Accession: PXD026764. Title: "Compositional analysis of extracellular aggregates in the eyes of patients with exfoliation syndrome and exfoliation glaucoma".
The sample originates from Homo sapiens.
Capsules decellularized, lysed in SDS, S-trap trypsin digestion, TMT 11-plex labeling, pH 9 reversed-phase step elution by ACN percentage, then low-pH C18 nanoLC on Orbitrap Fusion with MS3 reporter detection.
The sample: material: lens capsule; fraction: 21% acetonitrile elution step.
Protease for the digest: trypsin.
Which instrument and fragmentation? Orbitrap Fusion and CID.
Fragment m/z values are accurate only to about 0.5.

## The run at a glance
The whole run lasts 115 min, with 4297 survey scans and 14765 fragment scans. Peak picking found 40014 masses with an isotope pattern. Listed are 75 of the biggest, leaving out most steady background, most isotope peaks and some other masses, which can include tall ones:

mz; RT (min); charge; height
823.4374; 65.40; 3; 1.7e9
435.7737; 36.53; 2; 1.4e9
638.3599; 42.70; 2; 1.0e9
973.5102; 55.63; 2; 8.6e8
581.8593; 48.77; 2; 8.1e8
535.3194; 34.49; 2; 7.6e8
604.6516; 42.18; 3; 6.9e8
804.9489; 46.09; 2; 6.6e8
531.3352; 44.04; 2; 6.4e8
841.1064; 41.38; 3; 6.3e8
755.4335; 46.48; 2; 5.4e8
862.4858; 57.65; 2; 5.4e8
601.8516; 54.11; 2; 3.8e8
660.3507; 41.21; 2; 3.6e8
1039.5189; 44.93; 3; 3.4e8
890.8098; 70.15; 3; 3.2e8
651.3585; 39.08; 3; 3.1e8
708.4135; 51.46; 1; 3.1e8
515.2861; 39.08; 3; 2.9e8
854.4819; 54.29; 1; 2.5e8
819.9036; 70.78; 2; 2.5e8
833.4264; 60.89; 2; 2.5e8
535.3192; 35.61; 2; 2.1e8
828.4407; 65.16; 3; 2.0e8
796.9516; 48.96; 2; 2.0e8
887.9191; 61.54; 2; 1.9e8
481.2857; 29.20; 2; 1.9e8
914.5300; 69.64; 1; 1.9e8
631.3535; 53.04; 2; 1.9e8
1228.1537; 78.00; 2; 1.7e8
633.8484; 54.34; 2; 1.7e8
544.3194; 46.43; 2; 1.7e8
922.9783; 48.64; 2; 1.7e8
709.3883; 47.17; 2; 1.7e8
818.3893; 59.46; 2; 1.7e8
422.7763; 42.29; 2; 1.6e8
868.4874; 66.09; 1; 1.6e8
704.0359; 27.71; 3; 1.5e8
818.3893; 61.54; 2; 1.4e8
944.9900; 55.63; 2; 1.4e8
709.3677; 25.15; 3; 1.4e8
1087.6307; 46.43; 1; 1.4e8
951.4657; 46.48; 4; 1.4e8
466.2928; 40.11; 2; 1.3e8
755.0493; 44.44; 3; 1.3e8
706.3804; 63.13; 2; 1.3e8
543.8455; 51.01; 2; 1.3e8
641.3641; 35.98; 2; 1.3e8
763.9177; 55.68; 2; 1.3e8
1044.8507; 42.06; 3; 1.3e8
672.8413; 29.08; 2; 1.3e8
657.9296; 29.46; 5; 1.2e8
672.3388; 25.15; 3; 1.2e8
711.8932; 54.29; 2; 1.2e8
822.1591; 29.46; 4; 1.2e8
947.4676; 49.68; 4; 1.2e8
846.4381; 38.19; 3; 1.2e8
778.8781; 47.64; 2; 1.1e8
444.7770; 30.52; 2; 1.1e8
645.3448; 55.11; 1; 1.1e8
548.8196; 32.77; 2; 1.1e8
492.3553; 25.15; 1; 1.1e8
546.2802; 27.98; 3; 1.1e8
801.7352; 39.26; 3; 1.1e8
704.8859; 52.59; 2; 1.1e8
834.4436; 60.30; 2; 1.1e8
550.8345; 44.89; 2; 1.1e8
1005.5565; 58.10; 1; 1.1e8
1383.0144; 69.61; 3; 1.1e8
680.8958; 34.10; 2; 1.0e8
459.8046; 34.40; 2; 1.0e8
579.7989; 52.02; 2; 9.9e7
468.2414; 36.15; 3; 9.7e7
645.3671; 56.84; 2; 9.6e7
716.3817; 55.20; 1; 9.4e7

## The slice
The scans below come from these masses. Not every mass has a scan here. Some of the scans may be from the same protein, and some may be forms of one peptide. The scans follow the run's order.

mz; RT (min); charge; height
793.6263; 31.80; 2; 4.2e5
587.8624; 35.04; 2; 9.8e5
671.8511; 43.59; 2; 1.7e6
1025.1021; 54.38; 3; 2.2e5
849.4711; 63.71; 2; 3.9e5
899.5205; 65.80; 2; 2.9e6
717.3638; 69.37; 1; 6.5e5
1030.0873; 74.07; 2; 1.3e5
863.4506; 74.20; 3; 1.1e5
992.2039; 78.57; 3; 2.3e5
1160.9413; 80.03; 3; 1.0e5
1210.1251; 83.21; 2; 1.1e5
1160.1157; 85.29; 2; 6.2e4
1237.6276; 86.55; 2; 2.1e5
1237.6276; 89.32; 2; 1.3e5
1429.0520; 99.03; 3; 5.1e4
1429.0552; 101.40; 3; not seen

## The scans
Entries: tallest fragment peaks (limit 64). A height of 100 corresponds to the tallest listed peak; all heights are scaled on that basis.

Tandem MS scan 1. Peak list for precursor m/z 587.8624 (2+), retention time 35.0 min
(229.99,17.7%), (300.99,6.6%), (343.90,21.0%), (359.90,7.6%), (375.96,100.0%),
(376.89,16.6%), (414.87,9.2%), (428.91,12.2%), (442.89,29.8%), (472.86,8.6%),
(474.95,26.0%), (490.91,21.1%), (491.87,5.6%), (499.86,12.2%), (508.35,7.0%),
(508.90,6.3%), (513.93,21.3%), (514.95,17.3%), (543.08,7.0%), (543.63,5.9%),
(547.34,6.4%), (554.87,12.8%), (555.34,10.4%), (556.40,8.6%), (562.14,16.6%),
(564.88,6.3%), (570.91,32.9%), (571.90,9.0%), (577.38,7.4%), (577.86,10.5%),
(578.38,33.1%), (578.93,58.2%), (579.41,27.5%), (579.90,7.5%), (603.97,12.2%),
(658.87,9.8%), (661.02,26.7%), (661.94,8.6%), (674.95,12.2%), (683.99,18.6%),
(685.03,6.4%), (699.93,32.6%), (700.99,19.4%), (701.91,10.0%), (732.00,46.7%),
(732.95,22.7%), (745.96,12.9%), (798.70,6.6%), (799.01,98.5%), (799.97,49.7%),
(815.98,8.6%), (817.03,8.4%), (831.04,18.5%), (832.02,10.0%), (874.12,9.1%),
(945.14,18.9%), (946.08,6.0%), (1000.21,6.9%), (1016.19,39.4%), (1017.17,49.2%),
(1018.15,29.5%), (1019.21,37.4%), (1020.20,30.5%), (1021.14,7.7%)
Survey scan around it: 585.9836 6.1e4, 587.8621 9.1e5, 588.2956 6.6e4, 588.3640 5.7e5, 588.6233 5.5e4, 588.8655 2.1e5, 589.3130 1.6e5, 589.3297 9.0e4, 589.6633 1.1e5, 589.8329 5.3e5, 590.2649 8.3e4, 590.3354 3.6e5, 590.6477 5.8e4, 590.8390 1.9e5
Peptide: [TMT6plex]-NVAGEVK[TMT6plex]
ID confidence: 80%
Could also be: [TMT6plex]-AQAALDK[TMT6plex] (confidence 5%)
Another sequence also explains some of the peaks.
Peak labels for the first candidate:
375.96: y1
799.01: b6
578.93: precursor-H2O^2+
799.97: b6 isotope
732.00: y5
570.91: b4
699.93: b5
442.89: b2
661.02: y4
474.95: y2
732.95: y5 isotope
513.93: b3
343.90: b1
700.99: b5 isotope
831.04: y6
376.89: y1 isotope
603.97: y3
832.02: y6 isotope
414.87: a2
571.90: b4 isotope
661.94: y4 isotope
543.08: a4

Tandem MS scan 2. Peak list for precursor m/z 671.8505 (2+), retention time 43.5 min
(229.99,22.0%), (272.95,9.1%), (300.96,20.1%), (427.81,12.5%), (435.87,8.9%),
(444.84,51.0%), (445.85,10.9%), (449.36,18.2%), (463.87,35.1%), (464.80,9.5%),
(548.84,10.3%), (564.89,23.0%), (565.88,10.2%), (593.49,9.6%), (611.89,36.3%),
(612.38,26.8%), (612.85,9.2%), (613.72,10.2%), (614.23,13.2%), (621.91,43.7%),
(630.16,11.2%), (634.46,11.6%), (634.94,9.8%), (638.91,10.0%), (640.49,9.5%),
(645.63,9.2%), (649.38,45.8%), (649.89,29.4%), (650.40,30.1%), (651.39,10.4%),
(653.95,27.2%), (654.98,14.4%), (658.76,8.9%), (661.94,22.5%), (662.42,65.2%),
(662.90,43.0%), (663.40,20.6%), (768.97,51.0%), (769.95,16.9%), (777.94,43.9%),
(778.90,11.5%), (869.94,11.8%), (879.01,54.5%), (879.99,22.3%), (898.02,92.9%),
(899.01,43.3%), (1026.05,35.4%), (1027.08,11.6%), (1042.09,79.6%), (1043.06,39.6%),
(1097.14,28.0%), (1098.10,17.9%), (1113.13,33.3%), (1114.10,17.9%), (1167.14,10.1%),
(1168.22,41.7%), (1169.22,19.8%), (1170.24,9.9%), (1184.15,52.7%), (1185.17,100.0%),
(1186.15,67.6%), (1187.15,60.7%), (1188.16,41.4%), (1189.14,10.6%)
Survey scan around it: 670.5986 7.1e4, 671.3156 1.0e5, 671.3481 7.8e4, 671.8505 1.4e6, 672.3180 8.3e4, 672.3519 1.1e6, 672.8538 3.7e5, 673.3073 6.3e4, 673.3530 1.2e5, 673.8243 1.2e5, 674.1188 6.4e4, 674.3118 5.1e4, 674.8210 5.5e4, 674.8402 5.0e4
Peptide: [TMT6plex]-AYTGFEQAAR
ID confidence: 99%
Could also be: none
Peak labels:
898.02: b6
1042.09: y9
662.42: precursor-H2O^2+
879.01: y8
444.84: y4
768.97: b5
777.94: y7
621.91: b4
899.01: b6 isotope
1168.22: b9
1043.06: y9 isotope
1026.05: b7
463.87: b2
1097.14: b8
564.89: b3
879.99: y8 isotope
300.96: b1
1169.22: b9 isotope
1098.10: b8 isotope
769.95: b5 isotope
427.81: y4-NH3
1027.08: b7 isotope
778.90: y7 isotope
565.88: b3 isotope
464.80: b2 isotope
272.95: a1
435.87: a2

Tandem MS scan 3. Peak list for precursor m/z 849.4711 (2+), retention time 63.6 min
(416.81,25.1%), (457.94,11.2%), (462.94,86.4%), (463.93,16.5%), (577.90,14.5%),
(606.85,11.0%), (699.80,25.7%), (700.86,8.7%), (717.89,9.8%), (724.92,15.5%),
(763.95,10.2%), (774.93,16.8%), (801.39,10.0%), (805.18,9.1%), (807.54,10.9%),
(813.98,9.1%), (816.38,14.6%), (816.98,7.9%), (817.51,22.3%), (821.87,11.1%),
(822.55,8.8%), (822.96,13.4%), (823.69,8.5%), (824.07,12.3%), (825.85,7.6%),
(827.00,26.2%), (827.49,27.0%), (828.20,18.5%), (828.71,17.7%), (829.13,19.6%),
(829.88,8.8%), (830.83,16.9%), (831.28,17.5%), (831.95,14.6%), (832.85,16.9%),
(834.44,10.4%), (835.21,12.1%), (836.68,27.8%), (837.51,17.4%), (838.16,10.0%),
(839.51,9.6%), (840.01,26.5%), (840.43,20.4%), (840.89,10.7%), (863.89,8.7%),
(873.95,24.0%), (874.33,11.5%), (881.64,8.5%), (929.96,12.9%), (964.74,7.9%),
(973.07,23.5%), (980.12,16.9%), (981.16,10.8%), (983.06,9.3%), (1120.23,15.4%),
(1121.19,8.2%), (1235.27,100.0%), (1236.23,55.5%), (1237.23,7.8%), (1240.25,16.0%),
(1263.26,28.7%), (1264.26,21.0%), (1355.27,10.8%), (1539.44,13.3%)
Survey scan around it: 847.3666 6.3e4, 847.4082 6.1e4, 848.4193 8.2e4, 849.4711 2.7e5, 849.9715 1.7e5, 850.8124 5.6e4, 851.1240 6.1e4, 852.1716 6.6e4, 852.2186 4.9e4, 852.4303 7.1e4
Peptide: [TMT6plex]-LDTSEVVFN[Deamidated]SK[TMT6plex]
ID confidence: 98%
Could also be: none
Peak labels:
1235.27: b9
462.94: y2
1236.23: b9 isotope
840.01: precursor-H2O^2+
973.07: b7
774.93: b5
463.93: y2 isotope
1240.25: y9
724.92: y4
1120.23: b8
577.90: y3
874.33: b6
457.94: b2
1355.27: y10
1121.19: b8 isotope

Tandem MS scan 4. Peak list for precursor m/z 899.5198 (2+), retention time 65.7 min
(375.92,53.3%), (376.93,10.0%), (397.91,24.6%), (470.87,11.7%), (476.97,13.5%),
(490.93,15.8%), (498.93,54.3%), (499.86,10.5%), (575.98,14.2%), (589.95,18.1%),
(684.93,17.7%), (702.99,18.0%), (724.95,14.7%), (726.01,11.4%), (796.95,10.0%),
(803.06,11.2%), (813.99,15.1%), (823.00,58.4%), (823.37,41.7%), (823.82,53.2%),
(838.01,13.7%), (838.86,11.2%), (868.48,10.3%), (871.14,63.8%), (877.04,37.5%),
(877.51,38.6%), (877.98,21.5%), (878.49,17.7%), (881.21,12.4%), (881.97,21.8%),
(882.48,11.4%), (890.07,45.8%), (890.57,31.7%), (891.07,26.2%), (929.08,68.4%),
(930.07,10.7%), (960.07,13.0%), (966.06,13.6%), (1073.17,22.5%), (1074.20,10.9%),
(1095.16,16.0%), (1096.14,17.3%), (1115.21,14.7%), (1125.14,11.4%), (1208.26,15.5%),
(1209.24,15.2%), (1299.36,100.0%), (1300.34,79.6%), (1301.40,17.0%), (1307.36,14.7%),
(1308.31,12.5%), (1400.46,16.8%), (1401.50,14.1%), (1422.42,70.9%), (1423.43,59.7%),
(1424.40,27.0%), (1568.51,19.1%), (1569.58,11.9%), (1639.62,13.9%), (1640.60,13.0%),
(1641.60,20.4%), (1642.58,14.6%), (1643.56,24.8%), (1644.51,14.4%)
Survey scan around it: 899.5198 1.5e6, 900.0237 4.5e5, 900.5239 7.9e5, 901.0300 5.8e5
Peptide: [TMT6plex]-PATPEIQEIVDK[TMT6plex]
ID confidence: 99%
Could also be: none
Peak labels:
1299.36: y9
1300.34: y9 isotope
1422.42: b11
1423.43: b11 isotope
498.93: b3
375.92: y1
890.07: precursor-H2O^2+
397.91: b2
1073.17: y7
589.95: y3
702.99: y4
1400.46: y10
1095.16: b8
490.93: y2
1208.26: b9
724.95: b5
1307.36: b10
1401.50: y10 isotope
838.01: b6
1308.31: b10 isotope
1074.20: y7 isotope
499.86: b3 isotope
376.93: y1 isotope

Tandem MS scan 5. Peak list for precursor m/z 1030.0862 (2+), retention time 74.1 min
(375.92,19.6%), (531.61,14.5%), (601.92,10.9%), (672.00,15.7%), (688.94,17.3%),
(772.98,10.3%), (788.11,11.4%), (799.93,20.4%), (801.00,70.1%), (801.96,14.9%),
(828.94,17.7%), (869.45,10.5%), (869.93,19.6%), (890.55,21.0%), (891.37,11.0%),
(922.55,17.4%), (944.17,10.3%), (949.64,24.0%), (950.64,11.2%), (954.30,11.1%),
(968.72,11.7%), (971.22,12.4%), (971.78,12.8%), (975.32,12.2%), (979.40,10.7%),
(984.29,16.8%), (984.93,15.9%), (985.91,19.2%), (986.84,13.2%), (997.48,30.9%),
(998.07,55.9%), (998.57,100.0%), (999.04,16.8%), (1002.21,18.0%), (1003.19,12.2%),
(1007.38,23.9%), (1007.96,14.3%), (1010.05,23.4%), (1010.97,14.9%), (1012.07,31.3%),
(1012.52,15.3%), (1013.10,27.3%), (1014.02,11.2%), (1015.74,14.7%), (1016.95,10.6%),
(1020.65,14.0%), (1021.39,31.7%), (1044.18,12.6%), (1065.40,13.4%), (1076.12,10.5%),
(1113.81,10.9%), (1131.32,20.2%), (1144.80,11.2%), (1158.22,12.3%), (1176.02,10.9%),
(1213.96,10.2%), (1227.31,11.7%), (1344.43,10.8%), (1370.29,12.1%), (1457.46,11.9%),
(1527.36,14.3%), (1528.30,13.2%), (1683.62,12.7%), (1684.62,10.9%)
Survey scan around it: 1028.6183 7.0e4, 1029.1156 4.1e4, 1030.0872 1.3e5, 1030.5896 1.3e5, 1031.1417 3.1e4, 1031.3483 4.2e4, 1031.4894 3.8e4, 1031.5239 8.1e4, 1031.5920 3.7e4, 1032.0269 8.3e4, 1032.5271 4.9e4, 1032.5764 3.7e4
Peptide: [TMT6plex]-NEELNVETLVVVDK[TMT6plex]
ID confidence: 99%
Could also be: none
Peak labels:
801.00: a5
1131.32: y8
375.92: y1
1002.21: y7
828.94: b5
688.94: y4
984.29: y7-H2O
672.00: y4-NH3
1020.65: precursor-H2O^2+
1683.62: b13
1158.22: b8
1003.19: y7 isotope
1370.29: b10
1457.46: y11
788.11: y5
601.92: b3
1684.62: b13 isotope
1344.43: y10

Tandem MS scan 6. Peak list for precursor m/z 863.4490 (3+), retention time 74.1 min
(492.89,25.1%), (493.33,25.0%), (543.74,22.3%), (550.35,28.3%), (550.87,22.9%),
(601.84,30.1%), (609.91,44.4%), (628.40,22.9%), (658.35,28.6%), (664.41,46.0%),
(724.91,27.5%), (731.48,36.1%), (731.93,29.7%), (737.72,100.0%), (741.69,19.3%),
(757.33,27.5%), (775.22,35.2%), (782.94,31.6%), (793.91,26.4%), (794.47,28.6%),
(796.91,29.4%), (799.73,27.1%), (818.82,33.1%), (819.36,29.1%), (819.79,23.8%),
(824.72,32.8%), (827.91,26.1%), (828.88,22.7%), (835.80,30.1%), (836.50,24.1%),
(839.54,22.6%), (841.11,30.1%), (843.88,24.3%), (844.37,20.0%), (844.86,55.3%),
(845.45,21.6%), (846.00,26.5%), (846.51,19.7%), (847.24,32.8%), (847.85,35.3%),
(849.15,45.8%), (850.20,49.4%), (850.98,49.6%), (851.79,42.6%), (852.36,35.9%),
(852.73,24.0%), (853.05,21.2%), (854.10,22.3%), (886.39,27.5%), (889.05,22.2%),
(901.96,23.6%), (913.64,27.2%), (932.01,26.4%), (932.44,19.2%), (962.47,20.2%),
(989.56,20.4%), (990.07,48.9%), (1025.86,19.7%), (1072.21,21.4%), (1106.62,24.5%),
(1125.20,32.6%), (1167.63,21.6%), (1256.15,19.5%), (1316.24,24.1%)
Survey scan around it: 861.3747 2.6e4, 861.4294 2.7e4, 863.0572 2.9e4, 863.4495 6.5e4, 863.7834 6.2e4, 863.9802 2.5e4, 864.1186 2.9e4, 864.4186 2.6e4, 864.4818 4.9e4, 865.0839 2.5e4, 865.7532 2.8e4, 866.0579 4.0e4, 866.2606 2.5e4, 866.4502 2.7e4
Peptide: [TMT6plex]-RIEELNDLDMQ[Deamidated]LYDYAK[TMT6plex]
ID confidence: 50%
Could also be: [TMT6plex]-RIEELN[Deamidated]DLDMQLYDYAK[TMT6plex] (confidence 30%)
Positional isomers that this scan does not fully resolve.
Peak labels for the first candidate:
850.98: b12^2+
990.07: b14^2+
664.41: b9^2+
550.35: b7^2+
757.33: b4
492.89: b6^2+
628.40: b3
932.44: b13^2+

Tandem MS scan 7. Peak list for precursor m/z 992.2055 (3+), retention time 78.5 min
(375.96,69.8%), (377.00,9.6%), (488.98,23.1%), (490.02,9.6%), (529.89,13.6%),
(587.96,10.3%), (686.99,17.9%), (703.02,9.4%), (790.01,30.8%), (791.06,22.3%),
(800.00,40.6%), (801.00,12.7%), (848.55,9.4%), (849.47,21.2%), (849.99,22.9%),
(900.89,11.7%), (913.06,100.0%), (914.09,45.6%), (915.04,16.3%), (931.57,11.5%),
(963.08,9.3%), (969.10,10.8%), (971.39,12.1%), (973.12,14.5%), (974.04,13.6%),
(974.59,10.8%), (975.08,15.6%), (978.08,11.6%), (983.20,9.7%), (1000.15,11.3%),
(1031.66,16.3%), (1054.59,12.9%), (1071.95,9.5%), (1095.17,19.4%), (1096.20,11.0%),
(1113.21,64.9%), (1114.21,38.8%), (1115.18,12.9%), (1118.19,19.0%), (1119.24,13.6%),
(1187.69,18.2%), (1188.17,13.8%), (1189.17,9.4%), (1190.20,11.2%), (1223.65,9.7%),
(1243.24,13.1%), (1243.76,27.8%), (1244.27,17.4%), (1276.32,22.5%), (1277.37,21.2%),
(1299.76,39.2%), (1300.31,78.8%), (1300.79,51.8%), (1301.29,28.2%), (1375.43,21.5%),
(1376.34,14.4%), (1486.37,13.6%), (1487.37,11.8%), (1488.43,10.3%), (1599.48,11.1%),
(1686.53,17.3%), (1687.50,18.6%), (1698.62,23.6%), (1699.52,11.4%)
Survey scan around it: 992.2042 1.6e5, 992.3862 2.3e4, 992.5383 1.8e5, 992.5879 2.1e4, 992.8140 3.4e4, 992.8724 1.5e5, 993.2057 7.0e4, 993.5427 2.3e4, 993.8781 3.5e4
Peptide: [TMT6plex]-ENDVIISIN[Deamidated]GQSVVSANDVSDVIK[TMT6plex]
ID confidence: 60%
Could also be: [TMT6plex]-ENDVIISINGQSVVSAN[Deamidated]DVSDVIK[TMT6plex] (confidence 15%); [TMT6plex]-ENDVIISINGQ[Deamidated]SVVSANDVSDVIK[TMT6plex] (confidence 10%)
Positional isomers that this scan does not fully resolve.
Peak labels for the first candidate:
913.06: b6
1300.31: b23^2+
375.96: y1
1113.21: b8
914.09: b6 isotope
800.00: b5 or b13^2+
1114.21: b8 isotope
790.01: y5
1243.76: b22^2+
1698.62: b14
488.98: y2
849.99: b14^2+
1276.32: y10
1375.43: y11
1277.37: y10 isotope
1118.19: y8
686.99: b4
1031.66: y18^2+
1376.34: y11 isotope
1119.24: y8 isotope
931.57: y16^2+
1699.52: b14 isotope
1000.15: b7
1599.48: b13
587.96: b3 or y3
983.20: b7-NH3
377.00: y1 isotope
490.02: y2 isotope
703.02: y4

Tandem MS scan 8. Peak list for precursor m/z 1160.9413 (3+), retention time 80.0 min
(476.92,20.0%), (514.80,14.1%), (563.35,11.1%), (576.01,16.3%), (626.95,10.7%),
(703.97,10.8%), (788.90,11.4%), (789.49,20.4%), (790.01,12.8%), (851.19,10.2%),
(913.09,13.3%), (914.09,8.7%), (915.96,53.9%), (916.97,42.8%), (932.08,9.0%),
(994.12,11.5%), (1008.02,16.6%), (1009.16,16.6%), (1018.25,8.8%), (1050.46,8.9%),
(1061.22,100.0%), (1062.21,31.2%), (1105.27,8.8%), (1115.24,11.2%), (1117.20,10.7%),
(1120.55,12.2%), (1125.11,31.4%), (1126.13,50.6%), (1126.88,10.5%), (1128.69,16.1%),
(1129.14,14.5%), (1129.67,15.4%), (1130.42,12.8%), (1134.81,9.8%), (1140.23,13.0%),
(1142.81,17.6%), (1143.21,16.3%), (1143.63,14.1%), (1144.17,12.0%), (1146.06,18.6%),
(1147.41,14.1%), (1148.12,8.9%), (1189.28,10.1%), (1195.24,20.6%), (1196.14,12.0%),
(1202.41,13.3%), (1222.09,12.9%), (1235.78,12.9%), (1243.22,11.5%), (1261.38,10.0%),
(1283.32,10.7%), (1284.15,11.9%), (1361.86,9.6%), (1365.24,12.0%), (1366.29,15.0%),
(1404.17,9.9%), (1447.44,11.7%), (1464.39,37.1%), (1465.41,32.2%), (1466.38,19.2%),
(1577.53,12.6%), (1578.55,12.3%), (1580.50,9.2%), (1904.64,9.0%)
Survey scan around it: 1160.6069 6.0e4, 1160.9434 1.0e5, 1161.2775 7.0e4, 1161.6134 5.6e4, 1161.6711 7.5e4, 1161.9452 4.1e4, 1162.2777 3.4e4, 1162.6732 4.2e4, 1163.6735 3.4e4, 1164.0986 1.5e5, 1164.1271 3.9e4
Peptide: not identified

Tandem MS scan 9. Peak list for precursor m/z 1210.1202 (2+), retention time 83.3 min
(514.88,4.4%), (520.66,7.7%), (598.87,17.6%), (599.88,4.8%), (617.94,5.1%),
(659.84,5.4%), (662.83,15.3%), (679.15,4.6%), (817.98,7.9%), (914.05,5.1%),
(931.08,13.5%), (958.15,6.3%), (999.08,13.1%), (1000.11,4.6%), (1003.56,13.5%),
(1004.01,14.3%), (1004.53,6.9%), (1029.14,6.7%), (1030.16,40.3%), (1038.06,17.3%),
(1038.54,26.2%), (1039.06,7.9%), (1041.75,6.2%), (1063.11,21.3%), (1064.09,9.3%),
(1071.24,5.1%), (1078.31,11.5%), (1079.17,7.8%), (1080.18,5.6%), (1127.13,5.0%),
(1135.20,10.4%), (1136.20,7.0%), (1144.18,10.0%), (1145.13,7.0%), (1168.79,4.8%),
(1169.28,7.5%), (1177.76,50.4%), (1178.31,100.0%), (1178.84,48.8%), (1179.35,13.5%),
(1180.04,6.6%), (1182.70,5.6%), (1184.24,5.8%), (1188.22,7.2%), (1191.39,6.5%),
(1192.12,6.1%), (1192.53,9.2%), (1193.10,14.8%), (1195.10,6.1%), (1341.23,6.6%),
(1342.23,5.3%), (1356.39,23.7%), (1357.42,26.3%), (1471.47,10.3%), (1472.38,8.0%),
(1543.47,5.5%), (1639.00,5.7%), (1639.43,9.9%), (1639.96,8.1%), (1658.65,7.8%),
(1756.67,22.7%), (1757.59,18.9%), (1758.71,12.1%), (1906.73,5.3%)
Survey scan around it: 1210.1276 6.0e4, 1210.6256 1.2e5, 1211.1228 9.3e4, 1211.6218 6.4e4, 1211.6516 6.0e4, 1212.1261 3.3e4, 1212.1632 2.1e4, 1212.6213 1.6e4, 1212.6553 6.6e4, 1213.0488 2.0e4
Peptide: [TMT6plex]-GGM[Oxidation]GDATLDYDYALLELK[TMT6plex]
ID confidence: 75%
Could also be: none
Peak labels:
1038.54: y16^2+
1356.39: y9
1756.67: y13
1063.11: b9
1757.59: y13 isotope
662.83: b5
931.08: b8-NH3
1078.31: y7
1471.47: y10
1064.09: b9 isotope
1472.38: y10 isotope
1079.17: y7 isotope
1341.23: b11
1342.23: b11 isotope
617.94: y3

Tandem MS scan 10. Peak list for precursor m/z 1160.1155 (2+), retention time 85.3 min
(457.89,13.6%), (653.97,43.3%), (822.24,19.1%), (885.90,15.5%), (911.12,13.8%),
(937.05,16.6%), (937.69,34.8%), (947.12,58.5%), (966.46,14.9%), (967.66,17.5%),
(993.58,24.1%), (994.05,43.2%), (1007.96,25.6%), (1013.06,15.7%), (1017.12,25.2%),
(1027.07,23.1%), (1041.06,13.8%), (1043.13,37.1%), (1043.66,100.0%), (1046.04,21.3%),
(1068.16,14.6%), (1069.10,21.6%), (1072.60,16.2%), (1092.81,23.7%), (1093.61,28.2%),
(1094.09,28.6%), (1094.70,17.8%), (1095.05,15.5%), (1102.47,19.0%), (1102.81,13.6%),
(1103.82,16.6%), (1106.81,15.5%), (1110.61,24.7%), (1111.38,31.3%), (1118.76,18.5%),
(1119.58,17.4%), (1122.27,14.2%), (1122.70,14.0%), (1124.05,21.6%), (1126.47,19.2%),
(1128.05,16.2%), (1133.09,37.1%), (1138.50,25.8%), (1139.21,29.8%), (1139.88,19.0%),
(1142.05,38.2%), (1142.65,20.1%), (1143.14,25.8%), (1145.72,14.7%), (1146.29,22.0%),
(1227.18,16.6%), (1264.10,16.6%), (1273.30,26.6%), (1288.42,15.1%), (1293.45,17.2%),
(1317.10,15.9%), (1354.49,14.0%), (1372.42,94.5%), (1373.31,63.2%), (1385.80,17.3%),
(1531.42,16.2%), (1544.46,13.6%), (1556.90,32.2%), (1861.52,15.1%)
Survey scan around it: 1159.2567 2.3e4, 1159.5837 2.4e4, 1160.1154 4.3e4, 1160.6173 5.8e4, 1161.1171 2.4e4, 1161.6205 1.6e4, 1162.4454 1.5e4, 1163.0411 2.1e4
Peptide: [TMT6plex]-EVPVASGSGFIVSEDGLIVTN
ID confidence: 55%
Could also be: none
Peak labels:
1372.42: b12
1373.31: b12 isotope
947.12: y9
653.97: b4
1273.30: b11
1046.04: y10
1013.06: b9
1861.52: y19
1288.42: y12-H2O
1354.49: b12-H2O
457.89: b2

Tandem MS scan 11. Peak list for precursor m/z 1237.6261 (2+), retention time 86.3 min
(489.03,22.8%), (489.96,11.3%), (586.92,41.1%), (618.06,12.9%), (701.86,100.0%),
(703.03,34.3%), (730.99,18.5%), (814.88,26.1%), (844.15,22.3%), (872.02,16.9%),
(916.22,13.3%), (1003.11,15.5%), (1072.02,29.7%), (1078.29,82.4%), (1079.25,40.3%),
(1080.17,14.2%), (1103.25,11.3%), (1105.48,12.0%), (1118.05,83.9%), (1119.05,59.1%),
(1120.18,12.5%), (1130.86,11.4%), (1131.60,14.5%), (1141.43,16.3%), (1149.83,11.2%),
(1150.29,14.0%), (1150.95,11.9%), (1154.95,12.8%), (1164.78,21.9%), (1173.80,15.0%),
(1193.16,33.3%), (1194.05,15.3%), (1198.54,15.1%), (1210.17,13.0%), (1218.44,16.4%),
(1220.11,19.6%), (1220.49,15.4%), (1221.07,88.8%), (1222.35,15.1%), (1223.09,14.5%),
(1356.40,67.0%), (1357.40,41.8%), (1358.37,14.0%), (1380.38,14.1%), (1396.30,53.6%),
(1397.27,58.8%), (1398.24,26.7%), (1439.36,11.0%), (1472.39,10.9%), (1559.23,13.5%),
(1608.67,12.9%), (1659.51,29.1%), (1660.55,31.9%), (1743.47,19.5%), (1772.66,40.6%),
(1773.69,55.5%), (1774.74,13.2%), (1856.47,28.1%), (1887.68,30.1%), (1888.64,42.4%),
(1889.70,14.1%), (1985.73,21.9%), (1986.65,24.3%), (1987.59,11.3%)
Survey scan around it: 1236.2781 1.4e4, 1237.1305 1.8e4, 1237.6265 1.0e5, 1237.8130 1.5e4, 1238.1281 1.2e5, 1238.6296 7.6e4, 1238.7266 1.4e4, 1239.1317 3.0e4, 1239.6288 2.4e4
Peptide: [TMT6plex]-GNAN[Deamidated]DIGMDYDYALLELK[TMT6plex]
ID confidence: 55%
Could also be: [TMT6plex]-GN[Deamidated]ANDIGMDYDYALLELK[TMT6plex] (confidence 40%)
Positional isomers that this scan does not fully resolve.
Peak labels for the first candidate:
701.86: b5
1118.05: b9
1078.29: y7
1356.40: y9
1119.05: b9 isotope
1397.27: b11 isotope
1773.69: y13 isotope
1396.30: b11
1888.64: y14 isotope
1357.40: y9 isotope
586.92: b4
1772.66: y13
1079.25: y7 isotope
703.03: b5 isotope
1660.55: y12 isotope
1887.68: y14
1659.51: y12
1856.47: b15
489.03: y2
844.15: y5 or a7
1985.73: b16 or y15-NH3
1743.47: b14
730.99: y4
872.02: b7
1003.11: b8
1559.23: b12
618.06: y3

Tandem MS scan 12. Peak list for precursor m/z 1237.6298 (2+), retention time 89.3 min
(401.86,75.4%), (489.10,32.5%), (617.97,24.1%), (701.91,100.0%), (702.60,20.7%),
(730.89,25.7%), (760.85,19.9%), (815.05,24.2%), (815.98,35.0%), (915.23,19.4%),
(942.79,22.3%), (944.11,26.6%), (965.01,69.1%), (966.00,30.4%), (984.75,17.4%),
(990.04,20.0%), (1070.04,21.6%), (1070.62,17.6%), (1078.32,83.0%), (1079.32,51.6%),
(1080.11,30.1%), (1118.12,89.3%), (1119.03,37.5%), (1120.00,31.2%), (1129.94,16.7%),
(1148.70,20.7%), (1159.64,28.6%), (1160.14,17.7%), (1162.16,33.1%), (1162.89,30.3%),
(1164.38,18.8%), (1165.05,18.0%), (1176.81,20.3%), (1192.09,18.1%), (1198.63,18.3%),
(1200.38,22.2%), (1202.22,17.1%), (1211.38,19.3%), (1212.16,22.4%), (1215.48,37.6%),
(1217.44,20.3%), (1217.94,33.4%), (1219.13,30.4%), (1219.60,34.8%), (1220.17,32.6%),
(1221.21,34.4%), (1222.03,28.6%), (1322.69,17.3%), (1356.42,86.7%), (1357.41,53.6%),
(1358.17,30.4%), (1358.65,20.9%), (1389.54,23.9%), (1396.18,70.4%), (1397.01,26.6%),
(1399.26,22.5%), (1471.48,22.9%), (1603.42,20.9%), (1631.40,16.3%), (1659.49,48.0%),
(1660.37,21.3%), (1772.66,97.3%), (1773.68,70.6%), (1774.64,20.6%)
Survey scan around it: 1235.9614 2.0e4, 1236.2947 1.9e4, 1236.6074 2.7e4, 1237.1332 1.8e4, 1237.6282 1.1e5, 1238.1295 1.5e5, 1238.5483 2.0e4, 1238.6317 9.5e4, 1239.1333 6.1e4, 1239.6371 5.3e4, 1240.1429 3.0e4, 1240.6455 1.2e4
Peptide: [TMT6plex]-GN[Deamidated]ANDIGMDYDYALLELK[TMT6plex]
ID confidence: 65%
Could also be: [TMT6plex]-GNAN[Deamidated]DIGMDYDYALLELK[TMT6plex] (confidence 30%)
Positional isomers that this scan does not fully resolve.
Peak labels for the first candidate:
701.91: b5
1772.66: y13
1118.12: b9
1356.42: y9
1078.32: y7
401.86: b2
1773.68: y13 isotope
1396.18: b11
1357.41: y9 isotope
1079.32: y7 isotope
1659.49: y12
1119.03: b9 isotope
489.10: y2
944.11: y14^2+
1397.01: b11 isotope
815.05: b6
617.97: y3
1471.48: y10
1660.37: y12 isotope
915.23: y6

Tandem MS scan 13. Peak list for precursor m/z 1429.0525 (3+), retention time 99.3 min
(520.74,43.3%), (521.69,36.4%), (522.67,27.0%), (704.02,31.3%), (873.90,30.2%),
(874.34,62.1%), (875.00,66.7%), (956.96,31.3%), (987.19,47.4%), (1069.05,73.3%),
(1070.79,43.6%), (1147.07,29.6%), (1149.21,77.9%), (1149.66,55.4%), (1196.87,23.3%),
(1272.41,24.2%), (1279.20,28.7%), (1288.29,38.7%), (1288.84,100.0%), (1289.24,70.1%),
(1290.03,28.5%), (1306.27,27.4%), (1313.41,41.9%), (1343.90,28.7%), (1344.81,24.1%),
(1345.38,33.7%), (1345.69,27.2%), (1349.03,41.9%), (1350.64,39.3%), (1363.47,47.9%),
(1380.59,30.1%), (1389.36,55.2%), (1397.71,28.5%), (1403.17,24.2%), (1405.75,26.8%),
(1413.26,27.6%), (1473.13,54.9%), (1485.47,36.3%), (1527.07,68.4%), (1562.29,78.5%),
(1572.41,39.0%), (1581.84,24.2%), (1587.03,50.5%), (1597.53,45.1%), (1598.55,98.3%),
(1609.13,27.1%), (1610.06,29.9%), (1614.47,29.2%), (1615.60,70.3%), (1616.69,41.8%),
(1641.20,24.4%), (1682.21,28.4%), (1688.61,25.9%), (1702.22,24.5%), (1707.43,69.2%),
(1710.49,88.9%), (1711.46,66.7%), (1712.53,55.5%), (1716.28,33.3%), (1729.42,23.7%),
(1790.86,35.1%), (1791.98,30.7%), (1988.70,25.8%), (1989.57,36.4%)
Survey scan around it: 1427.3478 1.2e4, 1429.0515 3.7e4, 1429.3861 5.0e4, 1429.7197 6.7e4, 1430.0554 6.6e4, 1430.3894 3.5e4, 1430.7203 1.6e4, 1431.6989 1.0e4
Peptide: [TMT6plex]-DSDMDYIQTDAIINYGN[Deamidated]SGGPLVN[Deamidated]LDGEVIGINTLK[TMT6plex]
ID confidence: 25%
Could also be: [TMT6plex]-DSDMDYIQTDAIIN[Deamidated]YGNSGGPLVN[Deamidated]LDGEVIGINTLK[TMT6plex] (confidence 20%); [TMT6plex]-DSDMDYIQTDAIIN[Deamidated]YGN[Deamidated]SGGPLVNLDGEVIGINTLK[TMT6plex] (confidence 10%)
Positional isomers that this scan does not fully resolve.
Peak labels for the first candidate:
1710.49: b13
1149.21: y21^2+
1069.05: b7
1615.60: y13
1711.46: b13 isotope
874.34: y6
987.19: y7
1597.53: b12
1616.69: y13 isotope
1288.29: y23^2+
1790.86: b32^2+
704.02: y4
1413.26: b10
1609.13: y29^2+
1272.41: y10

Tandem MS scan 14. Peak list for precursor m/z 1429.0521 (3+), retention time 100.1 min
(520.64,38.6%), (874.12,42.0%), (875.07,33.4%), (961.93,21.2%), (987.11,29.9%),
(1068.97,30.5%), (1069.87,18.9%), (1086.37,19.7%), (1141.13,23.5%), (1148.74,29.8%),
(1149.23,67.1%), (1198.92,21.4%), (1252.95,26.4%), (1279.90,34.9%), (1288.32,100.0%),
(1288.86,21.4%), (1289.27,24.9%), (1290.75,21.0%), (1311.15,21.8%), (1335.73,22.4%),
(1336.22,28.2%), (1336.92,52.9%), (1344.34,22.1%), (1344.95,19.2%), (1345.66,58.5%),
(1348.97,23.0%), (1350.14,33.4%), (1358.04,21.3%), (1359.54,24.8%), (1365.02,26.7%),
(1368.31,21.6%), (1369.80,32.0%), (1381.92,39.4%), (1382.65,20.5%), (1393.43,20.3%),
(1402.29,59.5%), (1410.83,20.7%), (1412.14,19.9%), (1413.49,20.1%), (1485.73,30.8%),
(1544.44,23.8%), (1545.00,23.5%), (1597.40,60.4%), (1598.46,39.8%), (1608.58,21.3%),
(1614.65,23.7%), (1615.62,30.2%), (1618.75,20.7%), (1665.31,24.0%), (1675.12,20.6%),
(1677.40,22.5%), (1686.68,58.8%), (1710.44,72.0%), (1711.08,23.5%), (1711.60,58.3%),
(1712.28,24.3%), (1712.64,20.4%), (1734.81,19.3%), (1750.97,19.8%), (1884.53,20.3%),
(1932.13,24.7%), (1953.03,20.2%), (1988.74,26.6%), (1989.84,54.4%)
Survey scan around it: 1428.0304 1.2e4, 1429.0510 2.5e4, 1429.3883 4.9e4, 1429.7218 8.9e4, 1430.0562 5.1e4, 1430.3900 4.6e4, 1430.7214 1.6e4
Peptide: [TMT6plex]-DSDMDYIQ[Deamidated]TDAIINYGNSGGPLVN[Deamidated]LDGEVIGINTLK[TMT6plex]
ID confidence: 15%
Could also be: [TMT6plex]-DSDMDYIQTDAIIN[Deamidated]YGNSGGPLVN[Deamidated]LDGEVIGINTLK[TMT6plex] (confidence 10%); [TMT6plex]-DSDMDYIQ[Deamidated]TDAIINYGN[Deamidated]SGGPLVNLDGEVIGINTLK[TMT6plex] (confidence 10%); [TMT6plex]-DSDMDYIQTDAIIN[Deamidated]YGN[Deamidated]SGGPLVNLDGEVIGINTLK[TMT6plex] (confidence 10%)
Positional isomers that this scan does not fully resolve.
Peak labels for the first candidate:
1149.23: y21^2+
874.12: y6
1615.62: y13
1988.74: b15
1665.31: y30^2+
1544.44: y28^2+
1335.73: b23^2+ or y24-NH3^2+
1344.34: y24^2+
1608.58: y29^2+
1393.43: b24^2+
1086.37: y8
1734.81: b31^2+

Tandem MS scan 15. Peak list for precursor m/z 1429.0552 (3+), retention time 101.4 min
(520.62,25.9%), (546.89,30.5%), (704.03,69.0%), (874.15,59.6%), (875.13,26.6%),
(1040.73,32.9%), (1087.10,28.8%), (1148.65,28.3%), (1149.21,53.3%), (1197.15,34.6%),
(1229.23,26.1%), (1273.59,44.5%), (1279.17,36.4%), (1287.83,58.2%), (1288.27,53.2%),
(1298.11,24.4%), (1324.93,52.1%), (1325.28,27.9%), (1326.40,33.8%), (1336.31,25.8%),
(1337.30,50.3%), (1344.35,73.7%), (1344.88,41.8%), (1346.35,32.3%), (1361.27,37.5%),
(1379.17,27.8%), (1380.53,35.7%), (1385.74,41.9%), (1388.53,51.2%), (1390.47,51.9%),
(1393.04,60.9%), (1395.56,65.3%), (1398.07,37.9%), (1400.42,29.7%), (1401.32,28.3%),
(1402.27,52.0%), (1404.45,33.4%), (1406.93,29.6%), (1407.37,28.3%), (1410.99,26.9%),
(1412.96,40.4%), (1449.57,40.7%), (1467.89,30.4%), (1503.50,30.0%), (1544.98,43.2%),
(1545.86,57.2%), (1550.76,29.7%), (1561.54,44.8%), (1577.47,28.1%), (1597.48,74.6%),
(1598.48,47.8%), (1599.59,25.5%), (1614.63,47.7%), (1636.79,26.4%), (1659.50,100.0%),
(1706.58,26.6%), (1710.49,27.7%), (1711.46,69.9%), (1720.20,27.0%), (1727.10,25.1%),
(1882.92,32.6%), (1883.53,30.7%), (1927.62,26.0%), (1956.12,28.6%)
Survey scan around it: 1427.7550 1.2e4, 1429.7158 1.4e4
Peptide: [TMT6plex]-DSDMDYIQTDAIIN[Deamidated]YGN[Deamidated]SGGPLVNLDGEVIGINTLK[TMT6plex]
ID confidence: 25%
Could also be: [TMT6plex]-DSDMDYIQTDAIIN[Deamidated]YGNSGGPLVN[Deamidated]LDGEVIGINTLK[TMT6plex] (confidence 5%); [TMT6plex]-DSDMDYIQ[Deamidated]TDAIIN[Deamidated]YGNSGGPLVNLDGEVIGINTLK[TMT6plex] (confidence 5%); [TMT6plex]-DSDMDYIQTDAIIN[Deamidated]YGNSGGPLVNLDGEVIGIN[Deamidated]TLK[TMT6plex] (confidence 5%)
Positional isomers that this scan does not fully resolve.
Peak labels for the first candidate:
1597.48: b12
1344.35: y24^2+
704.03: y4
1393.04: b24^2+
874.15: y6
1287.83: y23^2+
1149.21: y21^2+
1598.48: b12 isotope
1614.63: y13
1544.98: y28^2+
1449.57: b25^2+
1197.15: b8
546.89: b3
1710.49: b13
875.13: y6 isotope
1706.58: b30^2+
1927.62: y34^2+
1298.11: b9

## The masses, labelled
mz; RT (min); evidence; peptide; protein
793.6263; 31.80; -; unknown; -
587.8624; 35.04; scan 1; [TMT6plex]-NVAGEVK[TMT6plex] (uncertain); PXDN, if the peptide is right
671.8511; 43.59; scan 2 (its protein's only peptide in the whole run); [TMT6plex]-AYTGFEQAAR; HYAL3 (rests on one peptide)
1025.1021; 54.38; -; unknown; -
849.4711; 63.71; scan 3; [TMT6plex]-LDTSEVVFN[Deamidated]SK[TMT6plex]; LGALS7
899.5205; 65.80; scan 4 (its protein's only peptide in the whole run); [TMT6plex]-PATPEIQEIVDK[TMT6plex]; CSTA (rests on one peptide)
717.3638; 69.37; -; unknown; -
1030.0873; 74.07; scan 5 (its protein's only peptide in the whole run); [TMT6plex]-NEELNVETLVVVDK[TMT6plex]; ADAMTS16 (rests on one peptide)
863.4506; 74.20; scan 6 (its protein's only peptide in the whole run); [TMT6plex]-RIEELNDLDMQ[Deamidated]LYDYAK[TMT6plex] (only a guess); HS6ST1, if the peptide is right (rests on one peptide)
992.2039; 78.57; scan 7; [TMT6plex]-ENDVIISIN[Deamidated]GQSVVSANDVSDVIK[TMT6plex] (site uncertain); HTRA1
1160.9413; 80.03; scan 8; unknown; -
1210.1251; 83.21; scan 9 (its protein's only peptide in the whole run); [TMT6plex]-GGM[Oxidation]GDATLDYDYALLELK[TMT6plex] (uncertain); PRSS35, if the peptide is right (rests on one peptide)
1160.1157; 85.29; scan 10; [TMT6plex]-EVPVASGSGFIVSEDGLIVTN (uncertain); HTRA1, if the peptide is right
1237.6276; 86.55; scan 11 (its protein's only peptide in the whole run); [TMT6plex]-GNAN[Deamidated]DIGMDYDYALLELK[TMT6plex] (site uncertain); PRSS23 (rests on one peptide)
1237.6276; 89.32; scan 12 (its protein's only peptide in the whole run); [TMT6plex]-GN[Deamidated]ANDIGMDYDYALLELK[TMT6plex] (site uncertain); PRSS23 (rests on one peptide)
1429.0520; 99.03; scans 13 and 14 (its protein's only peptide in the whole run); [TMT6plex]-DSDMDYIQTDAIINYGN[Deamidated]SGGPLVN[Deamidated]LDGEVIGINTLK[TMT6plex] (only a guess); HTRA3, if the peptide is right (rests on one peptide)
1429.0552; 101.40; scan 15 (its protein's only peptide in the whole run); [TMT6plex]-DSDMDYIQTDAIIN[Deamidated]YGN[Deamidated]SGGPLVNLDGEVIGINTLK[TMT6plex] (only a guess); HTRA3, if the peptide is right (rests on one peptide)